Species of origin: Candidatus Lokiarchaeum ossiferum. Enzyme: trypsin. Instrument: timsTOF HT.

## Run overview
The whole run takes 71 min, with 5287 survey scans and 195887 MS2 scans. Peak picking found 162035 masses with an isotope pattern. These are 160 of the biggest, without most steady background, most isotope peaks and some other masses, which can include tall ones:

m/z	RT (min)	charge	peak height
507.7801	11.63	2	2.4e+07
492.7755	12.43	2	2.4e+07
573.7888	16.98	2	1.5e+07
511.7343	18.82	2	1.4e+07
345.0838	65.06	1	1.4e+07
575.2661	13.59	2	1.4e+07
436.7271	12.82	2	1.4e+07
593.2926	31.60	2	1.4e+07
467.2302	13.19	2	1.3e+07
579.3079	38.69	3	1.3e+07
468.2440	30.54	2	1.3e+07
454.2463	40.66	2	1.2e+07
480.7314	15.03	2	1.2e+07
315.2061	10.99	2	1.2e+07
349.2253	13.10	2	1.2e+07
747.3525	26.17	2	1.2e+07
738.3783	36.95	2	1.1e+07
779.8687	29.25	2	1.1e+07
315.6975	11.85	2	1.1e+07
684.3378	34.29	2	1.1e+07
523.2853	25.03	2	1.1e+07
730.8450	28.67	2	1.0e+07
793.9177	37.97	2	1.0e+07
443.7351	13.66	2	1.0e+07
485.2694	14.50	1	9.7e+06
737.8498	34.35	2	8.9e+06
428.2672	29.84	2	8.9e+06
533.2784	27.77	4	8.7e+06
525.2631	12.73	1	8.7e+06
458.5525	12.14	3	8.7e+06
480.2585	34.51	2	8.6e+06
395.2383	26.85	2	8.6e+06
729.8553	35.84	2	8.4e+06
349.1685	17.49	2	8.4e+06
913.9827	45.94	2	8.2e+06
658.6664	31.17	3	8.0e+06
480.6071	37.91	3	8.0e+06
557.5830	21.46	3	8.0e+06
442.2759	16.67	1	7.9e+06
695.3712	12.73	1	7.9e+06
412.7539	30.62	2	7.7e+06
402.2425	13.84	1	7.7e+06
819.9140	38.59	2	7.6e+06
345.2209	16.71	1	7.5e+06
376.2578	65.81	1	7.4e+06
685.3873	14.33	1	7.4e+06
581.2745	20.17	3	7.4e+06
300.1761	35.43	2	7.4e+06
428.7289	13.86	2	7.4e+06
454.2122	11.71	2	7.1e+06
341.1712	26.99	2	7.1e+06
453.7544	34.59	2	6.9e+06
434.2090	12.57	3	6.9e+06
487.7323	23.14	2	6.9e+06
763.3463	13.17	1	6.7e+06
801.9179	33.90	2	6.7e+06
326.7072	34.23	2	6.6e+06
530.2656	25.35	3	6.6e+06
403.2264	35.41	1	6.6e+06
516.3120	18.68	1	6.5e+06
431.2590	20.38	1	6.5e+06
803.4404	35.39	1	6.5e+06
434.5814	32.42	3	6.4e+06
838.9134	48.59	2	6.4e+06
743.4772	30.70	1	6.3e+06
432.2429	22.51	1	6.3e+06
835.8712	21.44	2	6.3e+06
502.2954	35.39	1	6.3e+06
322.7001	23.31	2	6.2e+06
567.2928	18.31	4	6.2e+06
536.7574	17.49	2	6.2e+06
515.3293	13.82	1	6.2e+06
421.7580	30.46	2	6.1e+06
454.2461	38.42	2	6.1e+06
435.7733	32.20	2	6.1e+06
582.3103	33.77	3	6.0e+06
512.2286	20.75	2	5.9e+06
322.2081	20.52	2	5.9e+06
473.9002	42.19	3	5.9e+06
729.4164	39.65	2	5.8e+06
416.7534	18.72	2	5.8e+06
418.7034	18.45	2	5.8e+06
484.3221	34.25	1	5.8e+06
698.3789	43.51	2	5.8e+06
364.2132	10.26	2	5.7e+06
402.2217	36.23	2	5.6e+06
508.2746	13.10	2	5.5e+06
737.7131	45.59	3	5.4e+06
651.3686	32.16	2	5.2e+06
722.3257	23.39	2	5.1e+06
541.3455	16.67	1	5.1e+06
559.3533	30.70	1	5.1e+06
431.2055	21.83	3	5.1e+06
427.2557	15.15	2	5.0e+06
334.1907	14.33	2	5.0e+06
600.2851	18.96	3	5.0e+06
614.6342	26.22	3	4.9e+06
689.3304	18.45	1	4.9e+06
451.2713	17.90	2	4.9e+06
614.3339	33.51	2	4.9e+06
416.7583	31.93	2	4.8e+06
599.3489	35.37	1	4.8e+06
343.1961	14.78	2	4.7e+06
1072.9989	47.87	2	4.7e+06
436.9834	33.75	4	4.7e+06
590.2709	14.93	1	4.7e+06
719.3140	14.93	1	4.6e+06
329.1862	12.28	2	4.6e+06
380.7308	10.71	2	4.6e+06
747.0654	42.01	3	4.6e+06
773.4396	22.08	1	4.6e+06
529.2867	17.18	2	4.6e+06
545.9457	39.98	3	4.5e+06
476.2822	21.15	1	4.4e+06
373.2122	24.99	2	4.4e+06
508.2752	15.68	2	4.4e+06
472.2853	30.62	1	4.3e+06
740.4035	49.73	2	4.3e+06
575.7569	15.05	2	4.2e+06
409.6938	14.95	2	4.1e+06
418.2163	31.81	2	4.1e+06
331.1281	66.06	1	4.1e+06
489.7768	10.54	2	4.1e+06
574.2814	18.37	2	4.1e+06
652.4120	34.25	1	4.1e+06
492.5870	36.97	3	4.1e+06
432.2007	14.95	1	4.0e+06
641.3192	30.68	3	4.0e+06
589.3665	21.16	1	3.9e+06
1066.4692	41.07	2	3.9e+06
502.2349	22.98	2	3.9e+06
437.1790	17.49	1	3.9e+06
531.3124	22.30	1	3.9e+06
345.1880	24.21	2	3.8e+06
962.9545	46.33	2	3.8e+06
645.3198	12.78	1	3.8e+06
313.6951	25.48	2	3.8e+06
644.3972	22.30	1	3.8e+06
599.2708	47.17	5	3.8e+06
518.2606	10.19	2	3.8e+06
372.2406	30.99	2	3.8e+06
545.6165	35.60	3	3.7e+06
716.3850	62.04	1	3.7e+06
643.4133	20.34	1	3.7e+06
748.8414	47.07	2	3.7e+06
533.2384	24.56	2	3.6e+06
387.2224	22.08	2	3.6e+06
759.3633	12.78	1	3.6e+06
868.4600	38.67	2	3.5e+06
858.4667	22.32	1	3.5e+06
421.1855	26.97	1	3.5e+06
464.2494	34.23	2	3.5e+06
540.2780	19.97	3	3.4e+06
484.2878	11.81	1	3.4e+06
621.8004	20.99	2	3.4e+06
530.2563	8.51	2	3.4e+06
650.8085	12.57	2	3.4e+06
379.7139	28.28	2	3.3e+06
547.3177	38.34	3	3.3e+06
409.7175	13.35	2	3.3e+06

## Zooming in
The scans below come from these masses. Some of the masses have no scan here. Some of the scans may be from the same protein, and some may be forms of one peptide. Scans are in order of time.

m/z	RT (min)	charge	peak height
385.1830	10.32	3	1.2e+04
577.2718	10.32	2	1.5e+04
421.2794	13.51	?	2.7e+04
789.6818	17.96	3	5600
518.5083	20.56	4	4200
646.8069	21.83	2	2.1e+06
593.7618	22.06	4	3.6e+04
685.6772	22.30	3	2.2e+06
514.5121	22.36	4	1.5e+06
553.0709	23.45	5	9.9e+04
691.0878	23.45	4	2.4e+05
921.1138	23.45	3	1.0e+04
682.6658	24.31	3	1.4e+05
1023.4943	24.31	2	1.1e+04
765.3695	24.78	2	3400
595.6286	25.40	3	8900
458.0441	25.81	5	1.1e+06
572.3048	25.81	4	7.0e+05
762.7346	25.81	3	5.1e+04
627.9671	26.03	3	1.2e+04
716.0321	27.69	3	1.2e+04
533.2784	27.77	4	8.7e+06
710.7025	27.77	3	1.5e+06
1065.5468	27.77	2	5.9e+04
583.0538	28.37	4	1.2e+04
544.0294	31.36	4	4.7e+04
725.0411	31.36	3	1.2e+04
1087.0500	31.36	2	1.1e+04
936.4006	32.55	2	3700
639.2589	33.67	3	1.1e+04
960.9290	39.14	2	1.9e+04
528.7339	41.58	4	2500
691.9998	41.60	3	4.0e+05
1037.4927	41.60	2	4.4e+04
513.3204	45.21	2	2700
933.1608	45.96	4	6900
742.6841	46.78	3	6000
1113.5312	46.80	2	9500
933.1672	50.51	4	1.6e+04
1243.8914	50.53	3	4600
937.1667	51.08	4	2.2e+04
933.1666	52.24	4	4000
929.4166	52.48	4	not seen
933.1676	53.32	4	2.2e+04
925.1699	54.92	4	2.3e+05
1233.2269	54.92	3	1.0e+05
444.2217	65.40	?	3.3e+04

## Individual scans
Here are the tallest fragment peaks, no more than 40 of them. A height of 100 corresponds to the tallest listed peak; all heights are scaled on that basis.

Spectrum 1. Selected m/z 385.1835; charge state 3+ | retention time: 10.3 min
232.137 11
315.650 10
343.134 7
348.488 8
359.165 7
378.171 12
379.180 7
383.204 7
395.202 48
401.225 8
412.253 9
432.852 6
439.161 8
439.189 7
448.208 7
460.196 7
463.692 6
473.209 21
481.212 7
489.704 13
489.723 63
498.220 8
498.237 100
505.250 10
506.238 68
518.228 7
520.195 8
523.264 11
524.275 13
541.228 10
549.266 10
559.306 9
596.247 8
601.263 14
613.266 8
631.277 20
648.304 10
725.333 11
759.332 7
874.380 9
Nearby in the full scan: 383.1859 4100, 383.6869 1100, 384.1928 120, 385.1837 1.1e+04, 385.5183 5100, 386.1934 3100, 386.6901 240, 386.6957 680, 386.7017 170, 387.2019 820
Interpretation: GTNRSDQYGR
Match probability: 99%
Explained peaks: y2 at 232.137 | int. RSD at 359.165 | y3-NH3 at 378.171 | precursor-H2O³⁺ at 379.180 | y3 at 395.202 | int. NRSD at 473.209 | b9-H2O²⁺ at 481.212 | y8-NH3²⁺ at 489.723 | y8²⁺ at 498.237 | y4-H2O at 505.250 | y4-NH3 at 506.238 | y4 at 523.264 | b6-H2O at 613.266 | b6 at 631.277 | y6 at 725.333 | b7 at 759.332

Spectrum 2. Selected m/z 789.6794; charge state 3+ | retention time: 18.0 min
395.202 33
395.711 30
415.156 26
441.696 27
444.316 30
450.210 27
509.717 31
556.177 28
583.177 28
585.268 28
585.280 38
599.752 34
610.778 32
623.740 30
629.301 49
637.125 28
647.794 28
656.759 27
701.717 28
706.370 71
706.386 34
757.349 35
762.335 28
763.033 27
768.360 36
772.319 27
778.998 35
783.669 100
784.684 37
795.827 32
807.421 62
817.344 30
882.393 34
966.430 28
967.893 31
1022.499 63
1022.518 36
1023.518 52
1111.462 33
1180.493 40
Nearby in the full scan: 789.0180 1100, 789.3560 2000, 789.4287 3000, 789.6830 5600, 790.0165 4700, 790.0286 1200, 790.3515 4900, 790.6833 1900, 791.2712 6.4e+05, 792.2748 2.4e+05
Interpretation: APNTPASGAN[Deamidated]GDGSM[Oxidation]SQTQSGSTVK
Match probability: 55%
Other contenders: APN[Deamidated]TPASGANGDGSM[Oxidation]SQTQSGSTVK, probability 30%
Localization is not certain.
Explained peaks for the first candidate: y8-H2O²⁺ at 395.202 | y11²⁺ at 585.280 | y7 at 706.370 | precursor-H2O³⁺ at 783.669 | y8 at 807.421 | b10 at 882.393 | y10 at 1022.518 | b13 at 1111.462 | b14-H2O at 1180.493

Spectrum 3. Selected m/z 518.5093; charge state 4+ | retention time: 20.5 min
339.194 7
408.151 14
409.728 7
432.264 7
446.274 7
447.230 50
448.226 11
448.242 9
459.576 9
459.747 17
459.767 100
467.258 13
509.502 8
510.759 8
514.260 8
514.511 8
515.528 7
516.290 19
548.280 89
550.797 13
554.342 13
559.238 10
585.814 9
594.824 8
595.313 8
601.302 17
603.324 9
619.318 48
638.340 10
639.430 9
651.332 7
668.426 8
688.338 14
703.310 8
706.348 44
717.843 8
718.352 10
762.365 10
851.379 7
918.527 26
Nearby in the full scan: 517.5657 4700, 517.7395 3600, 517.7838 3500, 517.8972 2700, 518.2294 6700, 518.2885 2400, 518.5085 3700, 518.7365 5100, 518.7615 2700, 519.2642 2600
Interpretation: RVLGQLHGGP[Oxidation]SSC[Carbamidomethyl]SATGTNR
Match probability: 40%
Explained peaks: y4 at 447.230 | b9²⁺ at 459.767 | b10²⁺ at 516.290 | y5 at 548.280 | b11-H2O²⁺ at 550.797 | b5 at 554.342 | y6-H2O at 601.302 | b12²⁺ at 603.324 | y6 at 619.318 | y7-H2O at 688.338 | y7 at 706.348 | b14-H2O²⁺ at 717.843 | b15²⁺ at 762.365 | b9 at 918.527

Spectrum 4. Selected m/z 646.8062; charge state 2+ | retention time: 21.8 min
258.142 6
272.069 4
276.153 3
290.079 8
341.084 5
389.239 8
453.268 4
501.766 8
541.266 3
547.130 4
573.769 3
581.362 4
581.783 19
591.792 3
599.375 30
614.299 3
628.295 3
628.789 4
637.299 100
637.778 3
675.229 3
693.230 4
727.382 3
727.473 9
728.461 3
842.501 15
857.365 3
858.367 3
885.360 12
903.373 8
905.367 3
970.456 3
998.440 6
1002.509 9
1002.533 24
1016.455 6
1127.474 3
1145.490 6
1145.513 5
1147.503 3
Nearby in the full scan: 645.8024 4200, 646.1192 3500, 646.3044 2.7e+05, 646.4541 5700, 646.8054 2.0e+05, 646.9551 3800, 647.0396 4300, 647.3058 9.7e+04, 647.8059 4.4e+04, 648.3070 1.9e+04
Interpretation: unidentified
Some peaks fit a peptide that may have been co-isolated: EC[Carbamidomethyl]C[Carbamidomethyl]DKPLLEK/2 at m/z 646.30, with y2 at 276.153 | b2 at 290.079 | y3 at 389.239 | y5 at 599.375 | b5 at 693.230 | y6 at 727.473 | y7 at 842.501 | b7 at 903.373 | y8 at 1002.533 | b8 at 1016.455 | b9 at 1145.490

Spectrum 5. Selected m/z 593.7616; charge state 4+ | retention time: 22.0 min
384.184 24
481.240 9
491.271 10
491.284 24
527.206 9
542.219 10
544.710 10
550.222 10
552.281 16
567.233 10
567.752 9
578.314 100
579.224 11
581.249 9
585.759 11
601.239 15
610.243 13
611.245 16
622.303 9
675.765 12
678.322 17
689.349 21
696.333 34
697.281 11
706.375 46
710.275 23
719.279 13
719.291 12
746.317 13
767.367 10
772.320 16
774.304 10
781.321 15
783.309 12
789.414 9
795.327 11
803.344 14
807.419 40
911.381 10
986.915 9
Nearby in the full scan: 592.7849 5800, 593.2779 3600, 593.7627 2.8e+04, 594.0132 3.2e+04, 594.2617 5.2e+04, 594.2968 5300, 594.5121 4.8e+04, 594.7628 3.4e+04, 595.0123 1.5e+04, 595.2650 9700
Interpretation: APNTPASGANGDGSMSQTQSGSTVK and a sodium ion in place of a proton (+21.982 Da), position not fixed by the fragments
Match probability: 40%
Explained peaks: b4 at 384.184 | b5 at 481.240 | y5 at 491.284 | b6 at 552.281 | y6 at 578.314 | b8-H2O at 678.322 | y7-NH3 at 689.349 | b8 at 696.333 | y7 at 706.375 | y15²⁺ at 746.317 | b9 at 767.367 | y8-H2O at 789.414 | y16²⁺ at 803.344 | y8 at 807.419

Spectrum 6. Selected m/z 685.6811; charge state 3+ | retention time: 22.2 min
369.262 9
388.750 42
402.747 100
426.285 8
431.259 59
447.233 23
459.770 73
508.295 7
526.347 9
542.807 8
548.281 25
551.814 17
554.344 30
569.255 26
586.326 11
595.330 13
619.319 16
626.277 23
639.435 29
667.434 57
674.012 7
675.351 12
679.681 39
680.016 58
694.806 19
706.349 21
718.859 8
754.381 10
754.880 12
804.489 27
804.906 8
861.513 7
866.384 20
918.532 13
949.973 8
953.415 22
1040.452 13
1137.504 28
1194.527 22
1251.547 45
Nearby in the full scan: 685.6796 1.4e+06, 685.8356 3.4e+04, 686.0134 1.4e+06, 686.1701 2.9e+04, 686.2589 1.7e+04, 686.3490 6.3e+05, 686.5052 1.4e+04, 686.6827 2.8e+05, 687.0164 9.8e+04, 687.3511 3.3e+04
Interpretation: RVLGQLHGGPSSC[Carbamidomethyl]SATGTNR
Match probability: 99%
Explained peaks: b3 at 369.262 | b7²⁺ at 402.747 | b4 at 426.285 | b8²⁺ at 431.259 | y4 at 447.233 | b9²⁺ at 459.770 | b10²⁺ at 508.295 | a5 at 526.347 | b11-H2O²⁺ at 542.807 | y5 at 548.281 | b11²⁺ at 551.814 | b5 at 554.344 | y11²⁺ at 569.255 | b12-H2O²⁺ at 586.326 | b12²⁺ at 595.330 | y6 at 619.319 | y13²⁺ at 626.277 | a6 at 639.435 | b6 at 667.434 | b13²⁺ at 675.351 | precursor-H2O³⁺ at 679.681 | precursor-H2O³⁺ isotope at 680.016 | y14²⁺ at 694.806 | y7 at 706.349 | b14²⁺ at 718.859 | b15²⁺ at 754.381 | b15²⁺ isotope at 754.880 | b7 at 804.489 | b16²⁺ at 804.906 | b8 at 861.513 | y8 at 866.384 | b9 at 918.532 | y19²⁺ at 949.973 | y9 at 953.415 | y10 at 1040.452 | y11 at 1137.504 | y12 at 1194.527 | y13 at 1251.547

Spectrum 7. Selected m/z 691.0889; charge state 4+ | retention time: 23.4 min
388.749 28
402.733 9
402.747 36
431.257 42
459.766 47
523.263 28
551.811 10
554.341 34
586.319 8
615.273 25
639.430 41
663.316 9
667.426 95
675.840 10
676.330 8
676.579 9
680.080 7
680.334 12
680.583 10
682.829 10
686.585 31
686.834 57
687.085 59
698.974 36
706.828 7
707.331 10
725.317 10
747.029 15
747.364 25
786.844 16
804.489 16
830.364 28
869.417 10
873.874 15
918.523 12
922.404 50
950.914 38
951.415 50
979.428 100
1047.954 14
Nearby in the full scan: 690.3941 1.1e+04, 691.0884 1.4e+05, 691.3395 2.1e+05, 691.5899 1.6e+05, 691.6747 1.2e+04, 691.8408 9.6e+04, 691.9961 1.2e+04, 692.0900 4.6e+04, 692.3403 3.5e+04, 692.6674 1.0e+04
Relative to scan 6, this peptide measures about 706.31 Da heavier. Recurring here: that scan's b5, b6, b7, b7²⁺, b8²⁺, b9, b9²⁺ and b11²⁺. Moved by the same mass, divided by the ion's charge: that scan's y11²⁺ to 922.404 (y17²⁺ here), y13²⁺ to 979.428 (y19²⁺ here), y14²⁺ to 1047.954 (y20²⁺ here).
Interpretation: RVLGQLHGGPSSC[Carbamidomethyl]SATGTNRSDQYGR
Match probability: 90%
Explained peaks: b7²⁺ at 402.747 | b8²⁺ at 431.257 | b9²⁺ at 459.766 | y4 at 523.263 | b11²⁺ at 551.811 | b5 at 554.341 | b12-H2O²⁺ at 586.319 | y17³⁺ at 615.273 | a6 at 639.430 | y12²⁺ at 663.316 | b6 at 667.426 | precursor-H2O⁴⁺ at 686.585 | precursor-NH3⁴⁺ at 686.834 | precursor-NH3⁴⁺ isotope at 687.085 | y20³⁺ at 698.974 | y13²⁺ at 706.828 | y13²⁺ isotope at 707.331 | y6 at 725.317 | b22³⁺ at 747.029 | b22³⁺ isotope at 747.364 | y14²⁺ at 786.844 | b7 at 804.489 | y15²⁺ at 830.364 | y16²⁺ at 873.874 | b9 at 918.523 | y17²⁺ at 922.404 | y18²⁺ at 950.914 | y18²⁺ isotope at 951.415 | y19²⁺ at 979.428 | y20²⁺ at 1047.954

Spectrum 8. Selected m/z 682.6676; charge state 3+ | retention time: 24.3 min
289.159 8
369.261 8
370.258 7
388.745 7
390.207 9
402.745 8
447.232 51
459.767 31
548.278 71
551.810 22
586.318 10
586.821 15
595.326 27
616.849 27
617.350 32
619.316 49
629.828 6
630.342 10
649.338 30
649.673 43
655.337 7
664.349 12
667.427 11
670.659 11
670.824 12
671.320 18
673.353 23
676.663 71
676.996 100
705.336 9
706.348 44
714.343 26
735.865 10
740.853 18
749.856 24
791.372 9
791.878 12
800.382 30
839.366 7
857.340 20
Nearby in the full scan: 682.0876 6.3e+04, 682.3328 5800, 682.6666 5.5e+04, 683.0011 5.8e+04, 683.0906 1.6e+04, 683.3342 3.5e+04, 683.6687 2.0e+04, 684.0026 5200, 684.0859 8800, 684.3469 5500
Against scan 6, the neutral mass is about 9.04 Da lighter. Shared peaks include scan 6's b7²⁺, b9²⁺, b11²⁺, b12²⁺, y4, y5, y6 and y7. Shifted by that mass, divided by the ion's charge: that scan's b13²⁺ to 670.824, b14²⁺ to 714.343, b15²⁺ to 749.856, b16²⁺ to 800.382, y8 to 857.340.
Interpretation: RVLGQLHGGPSSC[Trioxidation]SATGTNR
Match probability: 90%
Explained peaks: y2 at 289.159 | b3 at 369.261 | y3 at 390.207 | b7²⁺ at 402.745 | y4 at 447.232 | b9²⁺ at 459.767 | y5 at 548.278 | b11²⁺ at 551.810 | b12-H2O²⁺ at 586.318 | b12²⁺ at 595.326 | y6 at 619.316 | b6 at 667.427 | b13²⁺ at 670.824 | b13²⁺ isotope at 671.320 | precursor-H2O³⁺ at 676.663 | precursor-H2O³⁺ isotope at 676.996 | b14-H2O²⁺ at 705.336 | y7 at 706.348 | b14²⁺ at 714.343 | b15-H2O²⁺ at 740.853 | b15²⁺ at 749.856 | b16-H2O²⁺ at 791.372 | b16-H2O²⁺ isotope at 791.878 | b16²⁺ at 800.382 | y17²⁺ at 839.366 | y8 at 857.340

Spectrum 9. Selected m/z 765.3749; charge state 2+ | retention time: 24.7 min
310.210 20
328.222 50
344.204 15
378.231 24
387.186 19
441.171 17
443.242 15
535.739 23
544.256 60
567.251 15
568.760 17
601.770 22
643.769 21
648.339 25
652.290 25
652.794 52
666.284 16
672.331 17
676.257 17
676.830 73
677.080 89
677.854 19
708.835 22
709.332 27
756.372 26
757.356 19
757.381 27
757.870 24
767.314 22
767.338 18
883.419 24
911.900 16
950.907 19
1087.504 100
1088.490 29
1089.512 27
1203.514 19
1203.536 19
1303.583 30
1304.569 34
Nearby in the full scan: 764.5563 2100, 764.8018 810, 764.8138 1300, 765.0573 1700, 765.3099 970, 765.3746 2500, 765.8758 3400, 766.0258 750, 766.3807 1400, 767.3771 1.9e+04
Interpretation: ILTDPNNDGSVQEK
Match probability: 90%
Explained peaks: b3-H2O at 310.210 | b3 at 328.222 | y3-NH3 at 387.186 | int. DPNN at 441.171 | y10-NH3²⁺ at 535.739 | y10²⁺ at 544.256 | y11²⁺ at 601.770 | y12²⁺ at 652.290 | y13²⁺ at 708.835 | y13²⁺ isotope at 709.332 | precursor-H2O²⁺ at 756.372 | b8 at 883.419 | y10 at 1087.504 | y12 at 1303.583

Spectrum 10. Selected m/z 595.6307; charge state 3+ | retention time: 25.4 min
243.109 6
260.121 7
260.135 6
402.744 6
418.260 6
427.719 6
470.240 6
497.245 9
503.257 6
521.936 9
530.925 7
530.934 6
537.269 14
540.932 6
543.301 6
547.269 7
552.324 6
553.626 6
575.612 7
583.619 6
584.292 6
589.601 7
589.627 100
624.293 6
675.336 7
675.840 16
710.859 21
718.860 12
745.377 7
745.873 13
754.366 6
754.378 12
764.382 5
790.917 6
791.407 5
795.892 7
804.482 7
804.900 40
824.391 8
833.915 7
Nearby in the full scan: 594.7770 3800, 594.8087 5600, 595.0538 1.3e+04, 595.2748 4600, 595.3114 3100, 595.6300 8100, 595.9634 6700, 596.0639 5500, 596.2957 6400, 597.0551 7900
Compared with scan 6, this peptide measures about 270.15 Da lighter. The peaks in common include that scan's b7, b7²⁺, b13²⁺, b14²⁺, b15²⁺ and b16²⁺.
Interpretation: RVLGQLHGGPSSC[Carbamidomethyl]SATGT
Match probability: 65%
Explained peaks: y3-H2O at 260.121 | b7²⁺ at 402.744 | b11-NH3²⁺ at 543.301 | precursor-H2O³⁺ at 589.627 | b13²⁺ at 675.336 | b14²⁺ at 718.860 | b15-H2O²⁺ at 745.377 | b15-NH3²⁺ at 745.873 | b15²⁺ at 754.378 | b16-H2O²⁺ at 795.892 | b7 at 804.482 | b16²⁺ at 804.900 | b17-H2O²⁺ at 824.391

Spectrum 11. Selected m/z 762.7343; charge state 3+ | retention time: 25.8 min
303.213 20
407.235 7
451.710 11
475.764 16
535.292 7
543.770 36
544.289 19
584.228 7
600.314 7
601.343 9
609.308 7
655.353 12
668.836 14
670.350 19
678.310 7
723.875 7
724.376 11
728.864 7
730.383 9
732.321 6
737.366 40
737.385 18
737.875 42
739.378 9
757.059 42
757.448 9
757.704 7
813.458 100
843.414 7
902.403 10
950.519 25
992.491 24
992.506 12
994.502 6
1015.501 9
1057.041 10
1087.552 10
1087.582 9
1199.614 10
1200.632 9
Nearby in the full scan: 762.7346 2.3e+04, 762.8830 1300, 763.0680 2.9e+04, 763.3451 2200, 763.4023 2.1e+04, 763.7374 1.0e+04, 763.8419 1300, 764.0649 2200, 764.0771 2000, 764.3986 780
Interpretation: RDQNYPGAIAIHHPNVAEKR
Match probability: 90%
Explained peaks: y2 at 303.213 | y7²⁺ at 407.235 | b8²⁺ at 451.710 | y8²⁺ at 475.764 | y9-H2O²⁺ at 535.292 | b10²⁺ at 543.770 | y9²⁺ at 544.289 | b11²⁺ at 600.314 | b12²⁺ at 668.836 | b13-NH3²⁺ at 728.864 | b13²⁺ at 737.366 | precursor-NH3³⁺ at 757.059 | y7 at 813.458 | b8 at 902.403 | y8 at 950.519 | b18²⁺ at 992.491 | b9 at 1015.501 | y19-NH3²⁺ at 1057.041 | y9 at 1087.582 | b11 at 1199.614

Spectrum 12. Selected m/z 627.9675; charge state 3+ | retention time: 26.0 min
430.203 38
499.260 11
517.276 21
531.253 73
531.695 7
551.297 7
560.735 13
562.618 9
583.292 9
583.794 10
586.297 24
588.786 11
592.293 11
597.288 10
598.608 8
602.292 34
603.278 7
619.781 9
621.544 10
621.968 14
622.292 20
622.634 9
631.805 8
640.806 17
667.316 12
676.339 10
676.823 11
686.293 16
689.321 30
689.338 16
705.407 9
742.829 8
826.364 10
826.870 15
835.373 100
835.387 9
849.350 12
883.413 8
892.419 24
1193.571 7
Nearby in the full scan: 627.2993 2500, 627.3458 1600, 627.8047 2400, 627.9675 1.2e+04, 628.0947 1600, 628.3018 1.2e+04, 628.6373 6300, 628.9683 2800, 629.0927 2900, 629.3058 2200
Interpretation: VLGQLHGGPSSC[Carbamidomethyl]SATGTN[Ammonia-loss]R
Match probability: 70%
Explained peaks: y4 at 430.203 | b11²⁺ at 517.276 | y5 at 531.253 | y11²⁺ at 560.735 | b12-NH3²⁺ at 588.786 | b12²⁺ at 597.288 | y6 at 602.292 | precursor-H2O³⁺ at 621.968 | precursor-NH3³⁺ at 622.292 | b13-H2O²⁺ at 631.805 | b13²⁺ at 640.806 | b14-H2O²⁺ at 667.316 | y14²⁺ at 686.293 | y7 at 689.321 | b7 at 705.407 | y15²⁺ at 742.829 | y17-H2O²⁺ at 826.364 | y17-NH3²⁺ at 826.870 | y17²⁺ at 835.373 | y8 at 849.350 | y18-NH3²⁺ at 883.413 | b12 at 1193.571

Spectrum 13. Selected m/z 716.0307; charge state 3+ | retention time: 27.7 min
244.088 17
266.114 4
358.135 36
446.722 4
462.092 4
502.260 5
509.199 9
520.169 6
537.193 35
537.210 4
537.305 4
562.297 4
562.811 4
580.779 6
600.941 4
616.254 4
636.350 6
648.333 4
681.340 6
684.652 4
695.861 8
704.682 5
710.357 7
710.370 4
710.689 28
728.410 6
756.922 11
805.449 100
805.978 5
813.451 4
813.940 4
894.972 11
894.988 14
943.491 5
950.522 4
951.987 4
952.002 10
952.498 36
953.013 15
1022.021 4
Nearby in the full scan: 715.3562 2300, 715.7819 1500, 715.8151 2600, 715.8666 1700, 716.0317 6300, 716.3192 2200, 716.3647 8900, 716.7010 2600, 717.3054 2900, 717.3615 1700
Interpretation: none found

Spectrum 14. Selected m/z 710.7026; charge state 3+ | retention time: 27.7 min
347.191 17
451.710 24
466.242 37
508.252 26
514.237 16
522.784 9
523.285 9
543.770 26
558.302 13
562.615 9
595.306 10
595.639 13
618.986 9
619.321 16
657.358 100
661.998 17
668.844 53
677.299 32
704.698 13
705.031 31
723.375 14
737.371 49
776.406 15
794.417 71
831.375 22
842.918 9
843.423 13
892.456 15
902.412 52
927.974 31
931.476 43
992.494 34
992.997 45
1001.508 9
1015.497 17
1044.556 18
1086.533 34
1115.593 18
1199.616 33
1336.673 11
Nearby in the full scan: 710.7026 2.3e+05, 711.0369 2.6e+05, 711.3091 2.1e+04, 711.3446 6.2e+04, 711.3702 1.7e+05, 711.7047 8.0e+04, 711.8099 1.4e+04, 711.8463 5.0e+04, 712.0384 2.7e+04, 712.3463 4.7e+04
Relative to scan 11, the neutral mass is about 156.10 Da lighter. The peaks in common include scan 11's b8, b8²⁺, b9, b10²⁺, b11, b12²⁺, b13²⁺ and b18²⁺. Shifted by that mass, divided by the ion's charge: scan 11's y7 to 657.358 (y6 here), y8 to 794.417 (y7 here), y9 to 931.476 (y8 here), y9²⁺ to 466.242 (y8²⁺ here).
Interpretation: RDQNYPGAIAIHHPNVAEK
Match probability: 99%
Explained peaks: y3 at 347.191 | b8²⁺ at 451.710 | y8²⁺ at 466.242 | b9²⁺ at 508.252 | b4 at 514.237 | y9²⁺ at 522.784 | y9²⁺ isotope at 523.285 | b10²⁺ at 543.770 | y10²⁺ at 558.302 | y6 at 657.358 | b12²⁺ at 668.844 | b5 at 677.299 | precursor-H2O³⁺ at 704.698 | precursor-NH3³⁺ at 705.031 | b13²⁺ at 737.371 | y7-H2O at 776.406 | y7 at 794.417 | b7 at 831.375 | b15²⁺ at 842.918 | b15²⁺ isotope at 843.423 | b16²⁺ at 892.456 | b8 at 902.412 | b17²⁺ at 927.974 | y8 at 931.476 | b18²⁺ at 992.494 | b18²⁺ isotope at 992.997 | b9 at 1015.497 | y9 at 1044.556 | b10 at 1086.533 | y10 at 1115.593 | b11 at 1199.616 | b12 at 1336.673

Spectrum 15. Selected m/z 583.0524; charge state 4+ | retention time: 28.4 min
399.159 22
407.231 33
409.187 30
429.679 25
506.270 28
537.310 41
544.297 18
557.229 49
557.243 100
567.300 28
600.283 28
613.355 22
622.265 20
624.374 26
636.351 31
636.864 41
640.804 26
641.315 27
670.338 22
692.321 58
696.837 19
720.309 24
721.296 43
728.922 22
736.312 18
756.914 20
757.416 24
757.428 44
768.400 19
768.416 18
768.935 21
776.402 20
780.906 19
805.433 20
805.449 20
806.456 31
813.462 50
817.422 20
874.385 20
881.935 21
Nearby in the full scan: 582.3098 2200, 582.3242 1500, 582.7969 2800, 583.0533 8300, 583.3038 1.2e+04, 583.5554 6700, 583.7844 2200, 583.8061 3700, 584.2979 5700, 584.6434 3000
Interpretation: [Carbamyl]-RDQNYPGAIAIHHPNVAEKR
Match probability: 30%
Explained peaks: y7²⁺ at 407.231 | b6²⁺ at 409.187 | y15³⁺ at 537.310 | y9²⁺ at 544.297 | b4 at 557.243 | y11²⁺ at 636.351 | b5 at 720.309 | y14²⁺ at 756.914 | y14²⁺ isotope at 757.416 | y15²⁺ at 805.449 | y7 at 813.462 | b7 at 874.385

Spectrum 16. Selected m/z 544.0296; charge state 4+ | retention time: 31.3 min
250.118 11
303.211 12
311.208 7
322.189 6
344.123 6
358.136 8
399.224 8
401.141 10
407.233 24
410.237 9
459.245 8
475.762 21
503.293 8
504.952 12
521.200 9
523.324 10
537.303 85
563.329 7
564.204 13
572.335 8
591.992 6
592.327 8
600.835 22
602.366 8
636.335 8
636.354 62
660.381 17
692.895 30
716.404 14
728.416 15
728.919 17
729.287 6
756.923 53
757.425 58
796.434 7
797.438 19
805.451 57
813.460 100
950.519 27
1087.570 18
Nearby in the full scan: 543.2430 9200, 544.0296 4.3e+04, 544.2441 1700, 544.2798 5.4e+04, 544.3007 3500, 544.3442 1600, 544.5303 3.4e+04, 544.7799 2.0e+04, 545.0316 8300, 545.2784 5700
Relative to scan 11, this peptide measures about 113.09 Da lighter. Shared peaks include scan 11's y2, y7, y7²⁺, y8, y8²⁺ and y9.
Interpretation: [Carbamyl]-DQNYPGAIAIHHPNVAEKR
Match probability: 85%
Explained peaks: y2 at 303.211 | int. AIH at 322.189 | b3 at 401.141 | y7²⁺ at 407.233 | int. AIHH at 459.245 | y8²⁺ at 475.762 | y4 at 503.293 | y14³⁺ at 504.952 | int. PGAIAI at 523.324 | y15³⁺ at 537.303 | b4 at 564.204 | y10-NH3²⁺ at 592.327 | y10²⁺ at 600.835 | y5 at 602.366 | y11²⁺ at 636.354 | y12²⁺ at 692.895 | y6 at 716.404 | y13²⁺ at 728.416 | y13²⁺ isotope at 728.919 | y14²⁺ at 756.923 | y14²⁺ isotope at 757.425 | y7-NH3 at 796.434 | y15²⁺ at 805.451 | y7 at 813.460 | y8 at 950.519 | y9 at 1087.570

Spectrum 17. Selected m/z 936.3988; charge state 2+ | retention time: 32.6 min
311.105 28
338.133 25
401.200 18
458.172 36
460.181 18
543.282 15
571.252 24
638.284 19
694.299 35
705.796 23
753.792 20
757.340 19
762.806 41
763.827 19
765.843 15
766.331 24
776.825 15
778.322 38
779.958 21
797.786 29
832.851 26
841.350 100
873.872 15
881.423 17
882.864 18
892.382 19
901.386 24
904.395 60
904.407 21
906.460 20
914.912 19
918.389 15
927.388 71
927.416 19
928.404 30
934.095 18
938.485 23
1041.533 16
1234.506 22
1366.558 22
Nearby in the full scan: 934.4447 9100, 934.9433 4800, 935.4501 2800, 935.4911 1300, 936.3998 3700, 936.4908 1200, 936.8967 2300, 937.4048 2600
Interpretation: M[Oxidation]YFLTAHHC[Carbamidomethyl]GMGTASTA
Match probability: 45%
Explained peaks: b2 at 311.105 | b3 at 458.172 | b4 at 571.252 | y7 at 638.284 | b15²⁺ at 841.350 | b16-H2O²⁺ at 882.864 | precursor-CH4SO²⁺ at 904.395 | precursor-H2O²⁺ at 927.388 | b10 at 1234.506

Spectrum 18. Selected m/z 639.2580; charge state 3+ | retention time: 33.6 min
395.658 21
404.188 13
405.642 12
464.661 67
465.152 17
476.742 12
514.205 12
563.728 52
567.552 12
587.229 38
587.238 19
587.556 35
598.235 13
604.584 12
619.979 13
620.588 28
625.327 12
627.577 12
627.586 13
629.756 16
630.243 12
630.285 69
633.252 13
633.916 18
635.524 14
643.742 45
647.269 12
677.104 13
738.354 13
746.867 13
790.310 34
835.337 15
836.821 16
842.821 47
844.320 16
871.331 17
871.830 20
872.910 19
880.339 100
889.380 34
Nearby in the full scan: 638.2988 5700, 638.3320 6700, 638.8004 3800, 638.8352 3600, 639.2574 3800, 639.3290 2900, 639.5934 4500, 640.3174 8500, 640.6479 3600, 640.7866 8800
Interpretation: GVSGSC[Carbamidomethyl]NIDVVC[Carbamidomethyl]PEGDGR and a calcium ion in place of two protons (+37.947 Da), position not fixed by the fragments
Match probability: 40%
Explained peaks: y7²⁺ at 395.658 | y4 at 404.188 | y16³⁺ at 587.229 | y6 at 630.285 | precursor-H2O³⁺ at 633.252 | y7 at 790.310 | y15²⁺ at 836.821 | y16-H2O²⁺ at 871.331 | y16-NH3²⁺ at 871.830 | y16²⁺ at 880.339 | y8 at 889.380

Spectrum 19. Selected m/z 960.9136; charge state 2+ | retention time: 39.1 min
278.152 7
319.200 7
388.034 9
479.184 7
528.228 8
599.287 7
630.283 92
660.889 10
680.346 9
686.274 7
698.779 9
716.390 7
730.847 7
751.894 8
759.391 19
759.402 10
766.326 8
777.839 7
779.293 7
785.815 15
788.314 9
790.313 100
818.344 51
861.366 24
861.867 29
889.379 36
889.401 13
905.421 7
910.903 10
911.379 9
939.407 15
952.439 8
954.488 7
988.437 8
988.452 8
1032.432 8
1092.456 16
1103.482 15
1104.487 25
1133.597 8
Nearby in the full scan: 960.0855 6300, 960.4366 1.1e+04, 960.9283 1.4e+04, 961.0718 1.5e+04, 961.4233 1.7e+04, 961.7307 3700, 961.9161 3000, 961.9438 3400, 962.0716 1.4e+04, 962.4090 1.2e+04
Interpretation: [Carbamyl]-GVSGSC[Carbamidomethyl]NIDVVC[Carbamidomethyl]PEGDGR
Match probability: 40%
Explained peaks: y6 at 630.283 | y7 at 790.313 | b8 at 818.344 | y16²⁺ at 861.366 | y16²⁺ isotope at 861.867 | y8 at 889.379 | y17²⁺ at 910.903 | y9 at 988.452 | b10 at 1032.432 | y10 at 1103.482

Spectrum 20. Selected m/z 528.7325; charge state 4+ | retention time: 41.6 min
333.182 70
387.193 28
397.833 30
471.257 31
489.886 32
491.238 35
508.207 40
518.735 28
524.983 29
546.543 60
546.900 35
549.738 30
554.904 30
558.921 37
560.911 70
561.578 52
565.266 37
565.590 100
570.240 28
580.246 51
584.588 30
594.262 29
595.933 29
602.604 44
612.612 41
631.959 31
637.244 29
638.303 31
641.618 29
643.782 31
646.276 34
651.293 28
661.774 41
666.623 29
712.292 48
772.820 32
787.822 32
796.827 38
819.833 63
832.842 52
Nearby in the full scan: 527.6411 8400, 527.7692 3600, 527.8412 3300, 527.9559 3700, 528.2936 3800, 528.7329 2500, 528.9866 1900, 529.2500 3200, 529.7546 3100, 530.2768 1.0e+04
Interpretation: unknown

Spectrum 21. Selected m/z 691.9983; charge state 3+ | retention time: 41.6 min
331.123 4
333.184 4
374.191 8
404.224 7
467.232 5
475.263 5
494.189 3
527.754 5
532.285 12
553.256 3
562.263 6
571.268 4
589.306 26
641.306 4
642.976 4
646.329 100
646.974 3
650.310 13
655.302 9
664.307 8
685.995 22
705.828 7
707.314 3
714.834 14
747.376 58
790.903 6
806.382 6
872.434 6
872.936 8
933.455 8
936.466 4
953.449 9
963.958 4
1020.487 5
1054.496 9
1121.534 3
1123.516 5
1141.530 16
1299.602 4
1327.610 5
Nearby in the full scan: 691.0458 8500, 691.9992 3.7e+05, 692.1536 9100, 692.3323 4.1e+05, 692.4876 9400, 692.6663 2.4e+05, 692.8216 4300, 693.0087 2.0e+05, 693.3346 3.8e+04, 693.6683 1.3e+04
Interpretation: SDQYGRVFTSWTGGGAAASR
Match probability: 99%
Explained peaks: b3 at 331.123 | y9²⁺ at 374.191 | y4 at 404.224 | y10²⁺ at 467.232 | y5 at 475.263 | b4 at 494.189 | b9²⁺ at 527.754 | y6 at 532.285 | b10-H2O²⁺ at 562.263 | b10²⁺ at 571.268 | y7 at 589.306 | y8 at 646.329 | b11-H2O²⁺ at 655.302 | b11²⁺ at 664.307 | precursor-H2O³⁺ at 685.995 | b12-H2O²⁺ at 705.828 | b6 at 707.314 | b12²⁺ at 714.834 | y9 at 747.376 | y16²⁺ at 790.903 | b7 at 806.382 | y17²⁺ at 872.434 | y17²⁺ isotope at 872.936 | y10 at 933.455 | y18²⁺ at 936.466 | b8 at 953.449 | y11 at 1020.487 | b9 at 1054.496 | y12 at 1121.534 | b10-H2O at 1123.516 | b10 at 1141.530 | b11 at 1327.610

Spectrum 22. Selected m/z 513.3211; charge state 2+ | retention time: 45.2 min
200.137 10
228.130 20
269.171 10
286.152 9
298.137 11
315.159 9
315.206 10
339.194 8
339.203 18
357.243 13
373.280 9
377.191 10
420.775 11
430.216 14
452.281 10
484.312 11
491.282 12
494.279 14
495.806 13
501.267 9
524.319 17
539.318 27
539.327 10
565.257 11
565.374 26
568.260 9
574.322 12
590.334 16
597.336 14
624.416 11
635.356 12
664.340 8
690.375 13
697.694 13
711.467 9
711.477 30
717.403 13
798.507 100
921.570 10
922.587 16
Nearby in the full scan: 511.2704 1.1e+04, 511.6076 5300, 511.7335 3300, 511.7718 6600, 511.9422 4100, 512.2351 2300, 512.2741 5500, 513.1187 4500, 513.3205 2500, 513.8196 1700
Interpretation: NLSPIQIIK
Match probability: 90%
Explained peaks: a2 at 200.137 | b2 at 228.130 | b3-NH3 at 298.137 | int. PIQ at 339.203 | y3 at 373.280 | y4-NH3 at 484.312 | int. PIQII at 565.374 | b6-H2O at 635.356 | y6 at 711.477 | y7 at 798.507

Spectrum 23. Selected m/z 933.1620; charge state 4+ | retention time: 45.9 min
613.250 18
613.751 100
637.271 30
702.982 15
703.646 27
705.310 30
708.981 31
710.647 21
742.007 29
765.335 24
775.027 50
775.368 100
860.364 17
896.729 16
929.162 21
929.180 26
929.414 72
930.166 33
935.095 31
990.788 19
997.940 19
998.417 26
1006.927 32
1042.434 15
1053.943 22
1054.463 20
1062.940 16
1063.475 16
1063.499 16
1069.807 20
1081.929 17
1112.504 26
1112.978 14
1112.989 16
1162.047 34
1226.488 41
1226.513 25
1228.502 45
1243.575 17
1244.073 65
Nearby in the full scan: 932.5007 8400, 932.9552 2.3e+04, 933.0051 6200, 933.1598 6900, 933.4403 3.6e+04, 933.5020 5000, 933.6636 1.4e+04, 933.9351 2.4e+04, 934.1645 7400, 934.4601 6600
Interpretation: no reliable match

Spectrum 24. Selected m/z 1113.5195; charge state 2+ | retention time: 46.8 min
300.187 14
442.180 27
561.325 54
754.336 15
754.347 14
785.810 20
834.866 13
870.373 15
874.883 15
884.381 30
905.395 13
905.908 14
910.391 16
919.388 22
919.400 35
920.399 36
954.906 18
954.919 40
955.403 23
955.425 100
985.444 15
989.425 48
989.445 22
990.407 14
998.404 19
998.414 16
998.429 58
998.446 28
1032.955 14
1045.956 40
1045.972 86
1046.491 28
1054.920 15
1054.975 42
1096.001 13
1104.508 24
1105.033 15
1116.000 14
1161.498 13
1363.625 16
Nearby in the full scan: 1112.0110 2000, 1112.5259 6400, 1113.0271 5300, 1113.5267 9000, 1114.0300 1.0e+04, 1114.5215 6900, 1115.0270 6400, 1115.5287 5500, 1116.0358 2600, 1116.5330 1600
Interpretation: MYFLTAHHC[Carbamidomethyl]GMGTASTAASIV
Match probability: 90%
Explained peaks: b3 at 442.180 | y6 at 561.325 | b17-H2O²⁺ at 910.391 | b17²⁺ at 919.400 | b18²⁺ at 954.919 | b19-H2O²⁺ at 989.425 | b19²⁺ at 998.429 | b20-H2O²⁺ at 1045.972 | b20²⁺ at 1054.975 | precursor-H2O²⁺ at 1104.508 | b9 at 1161.498

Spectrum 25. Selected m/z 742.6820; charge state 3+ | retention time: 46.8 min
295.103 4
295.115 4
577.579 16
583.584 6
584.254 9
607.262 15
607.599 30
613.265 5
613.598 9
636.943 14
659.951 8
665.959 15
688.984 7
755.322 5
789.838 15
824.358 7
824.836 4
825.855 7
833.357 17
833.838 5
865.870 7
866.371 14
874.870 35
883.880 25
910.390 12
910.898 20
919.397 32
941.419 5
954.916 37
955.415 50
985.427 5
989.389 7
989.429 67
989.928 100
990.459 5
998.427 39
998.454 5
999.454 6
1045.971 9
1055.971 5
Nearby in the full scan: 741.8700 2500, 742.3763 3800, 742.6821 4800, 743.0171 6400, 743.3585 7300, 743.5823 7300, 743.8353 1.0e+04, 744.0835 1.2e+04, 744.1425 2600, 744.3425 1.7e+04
The same neutral mass as scan 24, at another charge and at about the same time. The peaks in common include that scan's b17²⁺, b18²⁺ and b19²⁺.
Interpretation: MYFLTAHHC[Carbamidomethyl]GMGTASTAASIV
Match probability: 90%
Explained peaks: b2 at 295.115 | b14²⁺ at 789.838 | b15²⁺ at 833.357 | b16-H2O²⁺ at 874.870 | b16²⁺ at 883.880 | b17-H2O²⁺ at 910.390 | b17-H2O²⁺ isotope at 910.898 | b17²⁺ at 919.397 | b18²⁺ at 954.916 | b18²⁺ isotope at 955.415 | b19-H2O²⁺ at 989.429 | b19-H2O²⁺ isotope at 989.928 | b19²⁺ at 998.427 | b20-H2O²⁺ at 1045.971

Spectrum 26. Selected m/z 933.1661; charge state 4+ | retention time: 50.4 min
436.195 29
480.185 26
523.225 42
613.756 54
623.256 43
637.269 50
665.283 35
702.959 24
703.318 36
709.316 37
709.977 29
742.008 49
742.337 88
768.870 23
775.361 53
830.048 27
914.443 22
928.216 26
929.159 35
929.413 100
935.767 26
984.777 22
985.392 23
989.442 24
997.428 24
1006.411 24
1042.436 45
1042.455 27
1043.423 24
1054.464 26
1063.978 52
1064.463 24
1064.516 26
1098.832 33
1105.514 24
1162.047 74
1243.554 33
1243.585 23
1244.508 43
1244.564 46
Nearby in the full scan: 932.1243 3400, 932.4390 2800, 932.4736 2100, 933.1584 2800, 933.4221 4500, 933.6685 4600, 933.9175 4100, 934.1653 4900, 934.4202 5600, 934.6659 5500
Interpretation: MYFLTAHHC[Carbamidomethyl]GM[Oxidation]GTASTAASIVVYW[Oxidation]NYQNSTC[Carbamidomethyl]R
Match probability: 20%
Other contenders: M[Oxidation]YFLTAHHC[Carbamidomethyl]GMGTASTAASIVVYW[Oxidation]NYQNSTC[Carbamidomethyl]R, probability 10%
Localization is not certain.
Explained peaks for the first candidate: y3 at 436.195 | int. YW[Oxidation]N at 480.185 | y4 at 523.225 | y9-H2O²⁺ at 613.756 | y5 at 637.269 | b21³⁺ at 742.008 | b21³⁺ isotope at 742.337 | b19-H2O²⁺ at 997.428 | b19²⁺ at 1006.411 | y8 at 1042.436 | b29³⁺ at 1098.832 | b22²⁺ at 1162.047 | b23²⁺ at 1243.554 | y9 at 1244.508

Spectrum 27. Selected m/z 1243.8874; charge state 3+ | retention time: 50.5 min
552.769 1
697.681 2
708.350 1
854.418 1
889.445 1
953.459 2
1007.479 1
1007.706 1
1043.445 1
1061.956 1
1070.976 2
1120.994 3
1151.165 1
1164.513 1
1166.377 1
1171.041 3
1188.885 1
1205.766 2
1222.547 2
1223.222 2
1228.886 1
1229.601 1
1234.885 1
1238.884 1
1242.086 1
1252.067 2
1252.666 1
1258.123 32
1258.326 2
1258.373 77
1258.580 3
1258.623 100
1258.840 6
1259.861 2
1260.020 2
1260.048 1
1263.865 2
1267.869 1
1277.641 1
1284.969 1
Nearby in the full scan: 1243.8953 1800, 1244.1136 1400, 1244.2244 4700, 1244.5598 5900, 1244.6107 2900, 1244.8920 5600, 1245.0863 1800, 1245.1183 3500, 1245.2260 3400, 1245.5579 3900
Interpretation: no peptide assigned

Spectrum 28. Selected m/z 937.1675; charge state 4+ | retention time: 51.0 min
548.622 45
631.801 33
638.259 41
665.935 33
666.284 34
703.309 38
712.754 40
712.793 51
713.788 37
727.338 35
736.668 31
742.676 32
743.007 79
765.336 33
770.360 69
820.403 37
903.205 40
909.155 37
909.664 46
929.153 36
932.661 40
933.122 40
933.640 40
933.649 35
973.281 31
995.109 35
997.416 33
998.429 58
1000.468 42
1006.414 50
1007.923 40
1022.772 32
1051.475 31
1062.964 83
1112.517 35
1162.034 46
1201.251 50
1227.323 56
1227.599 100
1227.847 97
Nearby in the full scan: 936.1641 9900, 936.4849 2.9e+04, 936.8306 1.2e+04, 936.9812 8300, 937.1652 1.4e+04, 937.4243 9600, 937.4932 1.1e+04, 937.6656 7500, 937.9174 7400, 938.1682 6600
Interpretation: no peptide assigned

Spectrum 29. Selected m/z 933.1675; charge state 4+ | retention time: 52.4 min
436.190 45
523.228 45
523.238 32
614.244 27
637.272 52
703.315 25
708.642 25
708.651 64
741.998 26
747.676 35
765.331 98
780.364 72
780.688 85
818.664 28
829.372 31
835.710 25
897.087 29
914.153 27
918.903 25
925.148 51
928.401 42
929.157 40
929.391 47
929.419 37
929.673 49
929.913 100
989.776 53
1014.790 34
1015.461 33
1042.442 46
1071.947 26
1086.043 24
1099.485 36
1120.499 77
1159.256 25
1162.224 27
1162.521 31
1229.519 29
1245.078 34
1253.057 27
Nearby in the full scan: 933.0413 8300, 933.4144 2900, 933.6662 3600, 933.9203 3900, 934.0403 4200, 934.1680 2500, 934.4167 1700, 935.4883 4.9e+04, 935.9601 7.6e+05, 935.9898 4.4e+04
Interpretation: M[Oxidation]YFLTAHHC[Carbamidomethyl]GM[Oxidation]GTASTAASIVVYWNYQNSTC[Carbamidomethyl]R
Match probability: 15%
Other contenders: MYFLTAH[Oxidation]HC[Carbamidomethyl]GM[Oxidation]GTASTAASIVVYWNYQNSTC[Carbamidomethyl]R, probability 5%; MYFLTAHH[Oxidation]C[Carbamidomethyl]GM[Oxidation]GTASTAASIVVYWNYQNSTC[Carbamidomethyl]R, probability 5%
Localization is not certain.
Explained peaks for the first candidate: y3 at 436.190 | y4 at 523.228 | y5 at 637.272 | y6 at 765.331 | b22³⁺ at 780.364 | y7 at 928.401 | y8 at 1042.442 | b21²⁺ at 1120.499

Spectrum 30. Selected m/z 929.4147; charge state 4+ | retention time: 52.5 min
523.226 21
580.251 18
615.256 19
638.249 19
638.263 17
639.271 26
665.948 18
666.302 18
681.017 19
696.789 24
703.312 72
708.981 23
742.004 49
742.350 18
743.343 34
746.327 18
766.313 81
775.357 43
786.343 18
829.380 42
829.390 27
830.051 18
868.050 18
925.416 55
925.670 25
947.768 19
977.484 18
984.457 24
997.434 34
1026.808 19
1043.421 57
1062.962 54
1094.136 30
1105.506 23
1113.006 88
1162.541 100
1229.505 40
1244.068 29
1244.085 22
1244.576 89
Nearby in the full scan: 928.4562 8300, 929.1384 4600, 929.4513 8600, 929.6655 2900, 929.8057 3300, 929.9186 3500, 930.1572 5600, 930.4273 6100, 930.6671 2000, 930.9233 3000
Interpretation: MYFLTAHHC[Carbamidomethyl]GM[Oxidation]GTASTAASIVVYWNYQN[Deamidated]STC[Carbamidomethyl]R
Match probability: 45%
Other contenders: M[Oxidation]YFLTAHHC[Carbamidomethyl]GMGTASTAASIVVYWNYQN[Deamidated]STC[Carbamidomethyl]R, probability 25%; MYFLTAH[Oxidation]HC[Carbamidomethyl]GMGTASTAASIVVYWNYQN[Deamidated]STC[Carbamidomethyl]R, probability 5%; MYFLTAHH[Oxidation]C[Carbamidomethyl]GMGTASTAASIVVYWNYQN[Deamidated]STC[Carbamidomethyl]R, probability 5%
Localization is not certain.
Explained peaks for the first candidate: y4 at 523.226 | y9²⁺ at 615.256 | y5 at 638.263 | y10²⁺ at 696.789 | b20³⁺ at 708.981 | b21³⁺ at 742.004 | y11²⁺ at 746.327 | y6 at 766.313 | b23³⁺ at 829.380 | b19-H2O²⁺ at 997.434 | y8 at 1043.421 | b20²⁺ at 1062.962 | y9 at 1229.505

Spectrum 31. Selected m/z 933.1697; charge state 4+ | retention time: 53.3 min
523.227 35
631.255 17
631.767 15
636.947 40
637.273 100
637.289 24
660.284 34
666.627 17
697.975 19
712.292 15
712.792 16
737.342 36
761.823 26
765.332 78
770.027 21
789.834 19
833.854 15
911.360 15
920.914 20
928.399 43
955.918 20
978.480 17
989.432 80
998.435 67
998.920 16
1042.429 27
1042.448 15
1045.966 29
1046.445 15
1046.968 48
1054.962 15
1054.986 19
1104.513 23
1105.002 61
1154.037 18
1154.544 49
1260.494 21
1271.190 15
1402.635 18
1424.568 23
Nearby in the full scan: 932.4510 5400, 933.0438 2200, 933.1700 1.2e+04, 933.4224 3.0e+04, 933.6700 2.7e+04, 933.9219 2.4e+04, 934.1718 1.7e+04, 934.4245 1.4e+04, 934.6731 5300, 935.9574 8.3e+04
Interpretation: MYFLTAHHC[Carbamidomethyl]GMGTASTAASIVVYW[Dioxidation]NYQNSTC[Carbamidomethyl]R
Match probability: 40%
Explained peaks: y4 at 523.227 | b18³⁺ at 636.947 | y5 at 637.273 | y10²⁺ at 712.292 | y10²⁺ isotope at 712.792 | y11²⁺ at 761.823 | y6 at 765.332 | b14²⁺ at 789.834 | y7-NH3 at 911.360 | y7 at 928.399 | b19-H2O²⁺ at 989.432 | b19²⁺ at 998.435 | y8 at 1042.429 | b20-H2O²⁺ at 1045.966 | b20²⁺ at 1054.962 | b21²⁺ at 1104.513 | b22²⁺ at 1154.037 | b22²⁺ isotope at 1154.544 | y9 at 1260.494

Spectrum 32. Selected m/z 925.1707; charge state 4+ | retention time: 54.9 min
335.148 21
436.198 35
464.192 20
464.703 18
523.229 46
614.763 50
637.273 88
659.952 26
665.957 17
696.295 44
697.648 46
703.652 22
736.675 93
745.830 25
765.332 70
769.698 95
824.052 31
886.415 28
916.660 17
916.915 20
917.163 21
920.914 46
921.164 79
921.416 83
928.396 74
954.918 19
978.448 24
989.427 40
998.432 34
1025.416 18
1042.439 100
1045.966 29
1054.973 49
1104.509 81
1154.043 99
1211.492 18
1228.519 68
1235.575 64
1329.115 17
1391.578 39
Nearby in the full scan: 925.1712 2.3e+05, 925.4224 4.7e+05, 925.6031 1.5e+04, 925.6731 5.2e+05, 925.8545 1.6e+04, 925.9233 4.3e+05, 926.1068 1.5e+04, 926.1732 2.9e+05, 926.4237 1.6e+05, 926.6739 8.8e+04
Relative to scan 24, the neutral mass is about 1471.63 Da heavier. Recurring here: scan 24's b18²⁺, b19²⁺ and b20²⁺.
Interpretation: MYFLTAHHC[Carbamidomethyl]GMGTASTAASIVVYWNYQNSTC[Carbamidomethyl]R
Match probability: 90%
Explained peaks: y2 at 335.148 | y3 at 436.198 | int. YWN at 464.192 | y7²⁺ at 464.703 | y4 at 523.229 | y9²⁺ at 614.763 | y5 at 637.273 | b19³⁺ at 665.957 | y10²⁺ at 696.295 | b20³⁺ at 703.652 | b21³⁺ at 736.675 | y11²⁺ at 745.830 | y6 at 765.332 | b22³⁺ at 769.698 | b23³⁺ at 824.052 | y14-H2O²⁺ at 886.415 | precursor-NH3⁴⁺ at 920.914 | precursor-NH3⁴⁺ isotope at 921.164 | precursor-NH3⁴⁺ 2nd isotope at 921.416 | y7 at 928.396 | b18²⁺ at 954.918 | b26³⁺ at 978.448 | b19-H2O²⁺ at 989.427 | b19²⁺ at 998.432 | y8-NH3 at 1025.416 | y8 at 1042.439 | b20-H2O²⁺ at 1045.966 | b20²⁺ at 1054.973 | b21²⁺ at 1104.509 | b22²⁺ at 1154.043 | y9-NH3 at 1211.492 | y9 at 1228.519 | b23²⁺ at 1235.575 | y10 at 1391.578

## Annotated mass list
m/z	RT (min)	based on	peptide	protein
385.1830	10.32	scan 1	GTNRSDQYGR	Protease 1 (P15636) of Achromobacter lyticus, a contaminant
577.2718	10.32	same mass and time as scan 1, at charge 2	GTNRSDQYGR	Protease 1 (P15636) of Achromobacter lyticus, a contaminant
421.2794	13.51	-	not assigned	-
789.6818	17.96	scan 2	APNTPASGAN[Deamidated]GDGSM[Oxidation]SQTQSGSTVK (site uncertain)	Protease 1 (P15636) of Achromobacter lyticus, a contaminant
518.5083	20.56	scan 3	RVLGQLHGGP[Oxidation]SSC[Carbamidomethyl]SATGTNR (only a guess)	Protease 1 (P15636) of Achromobacter lyticus, a contaminant, if the peptide is right
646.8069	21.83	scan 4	not assigned	-
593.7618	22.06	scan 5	APNTPASGANGDGSMSQTQSGSTVK plus a sodium ion in place of a proton (+21.982 Da), site not determined (only a guess)	Protease 1 (P15636) of Achromobacter lyticus, a contaminant, if the peptide is right
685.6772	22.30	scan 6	RVLGQLHGGPSSC[Carbamidomethyl]SATGTNR	Protease 1 (P15636) of Achromobacter lyticus, a contaminant
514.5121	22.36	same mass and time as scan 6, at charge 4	RVLGQLHGGPSSC[Carbamidomethyl]SATGTNR	Protease 1 (P15636) of Achromobacter lyticus, a contaminant
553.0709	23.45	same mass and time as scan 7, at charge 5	RVLGQLHGGPSSC[Carbamidomethyl]SATGTNRSDQYGR	Protease 1 (P15636) of Achromobacter lyticus, a contaminant
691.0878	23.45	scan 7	RVLGQLHGGPSSC[Carbamidomethyl]SATGTNRSDQYGR	Protease 1 (P15636) of Achromobacter lyticus, a contaminant
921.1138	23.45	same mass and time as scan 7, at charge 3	RVLGQLHGGPSSC[Carbamidomethyl]SATGTNRSDQYGR	Protease 1 (P15636) of Achromobacter lyticus, a contaminant
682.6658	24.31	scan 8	RVLGQLHGGPSSC[Trioxidation]SATGTNR	Protease 1 (P15636) of Achromobacter lyticus, a contaminant
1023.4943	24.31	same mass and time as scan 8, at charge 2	RVLGQLHGGPSSC[Trioxidation]SATGTNR	Protease 1 (P15636) of Achromobacter lyticus, a contaminant
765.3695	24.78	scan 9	ILTDPNNDGSVQEK	PPM-type phosphatase domain-containing protein (A0ABY6HT39)
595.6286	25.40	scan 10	RVLGQLHGGPSSC[Carbamidomethyl]SATGT (uncertain)	Protease 1 (P15636) of Achromobacter lyticus, a contaminant, if the peptide is right
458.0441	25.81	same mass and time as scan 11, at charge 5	RDQNYPGAIAIHHPNVAEKR	Protease 1 (P15636) of Achromobacter lyticus, a contaminant
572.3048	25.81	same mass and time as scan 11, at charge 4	RDQNYPGAIAIHHPNVAEKR	Protease 1 (P15636) of Achromobacter lyticus, a contaminant
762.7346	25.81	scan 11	RDQNYPGAIAIHHPNVAEKR	Protease 1 (P15636) of Achromobacter lyticus, a contaminant
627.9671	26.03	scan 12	VLGQLHGGPSSC[Carbamidomethyl]SATGTN[Ammonia-loss]R (uncertain)	Protease 1 (P15636) of Achromobacter lyticus, a contaminant, if the peptide is right
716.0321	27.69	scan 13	not assigned	-
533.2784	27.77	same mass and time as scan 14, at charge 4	RDQNYPGAIAIHHPNVAEK	Protease 1 (P15636) of Achromobacter lyticus, a contaminant
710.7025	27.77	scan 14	RDQNYPGAIAIHHPNVAEK	Protease 1 (P15636) of Achromobacter lyticus, a contaminant
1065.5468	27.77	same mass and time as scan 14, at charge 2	RDQNYPGAIAIHHPNVAEK	Protease 1 (P15636) of Achromobacter lyticus, a contaminant
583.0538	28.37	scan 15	[Carbamyl]-RDQNYPGAIAIHHPNVAEKR (only a guess)	Protease 1 (P15636) of Achromobacter lyticus, a contaminant, if the peptide is right
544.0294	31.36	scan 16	[Carbamyl]-DQNYPGAIAIHHPNVAEKR	Protease 1 (P15636) of Achromobacter lyticus, a contaminant
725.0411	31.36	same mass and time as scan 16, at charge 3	[Carbamyl]-DQNYPGAIAIHHPNVAEKR	Protease 1 (P15636) of Achromobacter lyticus, a contaminant
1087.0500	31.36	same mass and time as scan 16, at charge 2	[Carbamyl]-DQNYPGAIAIHHPNVAEKR	Protease 1 (P15636) of Achromobacter lyticus, a contaminant
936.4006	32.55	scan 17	M[Oxidation]YFLTAHHC[Carbamidomethyl]GMGTASTA (only a guess)	Protease 1 (P15636) of Achromobacter lyticus, a contaminant, if the peptide is right
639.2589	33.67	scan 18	GVSGSC[Carbamidomethyl]NIDVVC[Carbamidomethyl]PEGDGR plus a calcium ion in place of two protons (+37.947 Da), site not determined (only a guess)	Protease 1 (P15636) of Achromobacter lyticus, a contaminant, if the peptide is right
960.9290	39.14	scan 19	[Carbamyl]-GVSGSC[Carbamidomethyl]NIDVVC[Carbamidomethyl]PEGDGR (only a guess)	Protease 1 (P15636) of Achromobacter lyticus, a contaminant, if the peptide is right
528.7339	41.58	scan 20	not assigned	-
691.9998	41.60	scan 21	SDQYGRVFTSWTGGGAAASR	Protease 1 (P15636) of Achromobacter lyticus, a contaminant
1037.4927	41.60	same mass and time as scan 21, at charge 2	SDQYGRVFTSWTGGGAAASR	Protease 1 (P15636) of Achromobacter lyticus, a contaminant
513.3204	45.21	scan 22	NLSPIQIIK	PPM-type phosphatase domain-containing protein (A0ABY6HT39)
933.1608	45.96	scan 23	not assigned	-
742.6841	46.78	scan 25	MYFLTAHHC[Carbamidomethyl]GMGTASTAASIV	Protease 1 (P15636) of Achromobacter lyticus, a contaminant
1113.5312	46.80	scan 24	MYFLTAHHC[Carbamidomethyl]GMGTASTAASIV	Protease 1 (P15636) of Achromobacter lyticus, a contaminant
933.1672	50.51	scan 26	MYFLTAHHC[Carbamidomethyl]GM[Oxidation]GTASTAASIVVYW[Oxidation]NYQNSTC[Carbamidomethyl]R (only a guess)	Protease 1 (P15636) of Achromobacter lyticus, a contaminant, if the peptide is right
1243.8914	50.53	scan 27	not assigned	-
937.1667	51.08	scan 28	not assigned	-
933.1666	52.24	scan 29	M[Oxidation]YFLTAHHC[Carbamidomethyl]GM[Oxidation]GTASTAASIVVYWNYQNSTC[Carbamidomethyl]R (only a guess)	Protease 1 (P15636) of Achromobacter lyticus, a contaminant, if the peptide is right
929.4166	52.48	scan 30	MYFLTAHHC[Carbamidomethyl]GM[Oxidation]GTASTAASIVVYWNYQN[Deamidated]STC[Carbamidomethyl]R (site uncertain)	Protease 1 (P15636) of Achromobacter lyticus, a contaminant
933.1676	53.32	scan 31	MYFLTAHHC[Carbamidomethyl]GMGTASTAASIVVYW[Dioxidation]NYQNSTC[Carbamidomethyl]R (only a guess)	Protease 1 (P15636) of Achromobacter lyticus, a contaminant, if the peptide is right
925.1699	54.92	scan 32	MYFLTAHHC[Carbamidomethyl]GMGTASTAASIVVYWNYQNSTC[Carbamidomethyl]R	Protease 1 (P15636) of Achromobacter lyticus, a contaminant
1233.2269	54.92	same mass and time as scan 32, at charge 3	MYFLTAHHC[Carbamidomethyl]GMGTASTAASIVVYWNYQNSTC[Carbamidomethyl]R	Protease 1 (P15636) of Achromobacter lyticus, a contaminant
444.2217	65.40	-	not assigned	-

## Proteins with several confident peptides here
- Scans 1, 2, 6, 7, 8, 11, 14, 16, 21, 24, 25, 30 and 32: 10 peptides of Protease 1 (P15636, Achromobacter lyticus), a common contaminant. These scans cover residues 255-311, 342-361 and 409-448 of its 653 residues. Scans 3, 5, 10, 12, 15, 17, 18, 19, 26, 29 and 31 may belong here too.
- Scans 9 and 22: 2 peptides of PPM-type phosphatase domain-containing protein (NEF87_002803, A0ABY6HT39). These scans cover residues 147-160 and 190-198 of its 209 residues.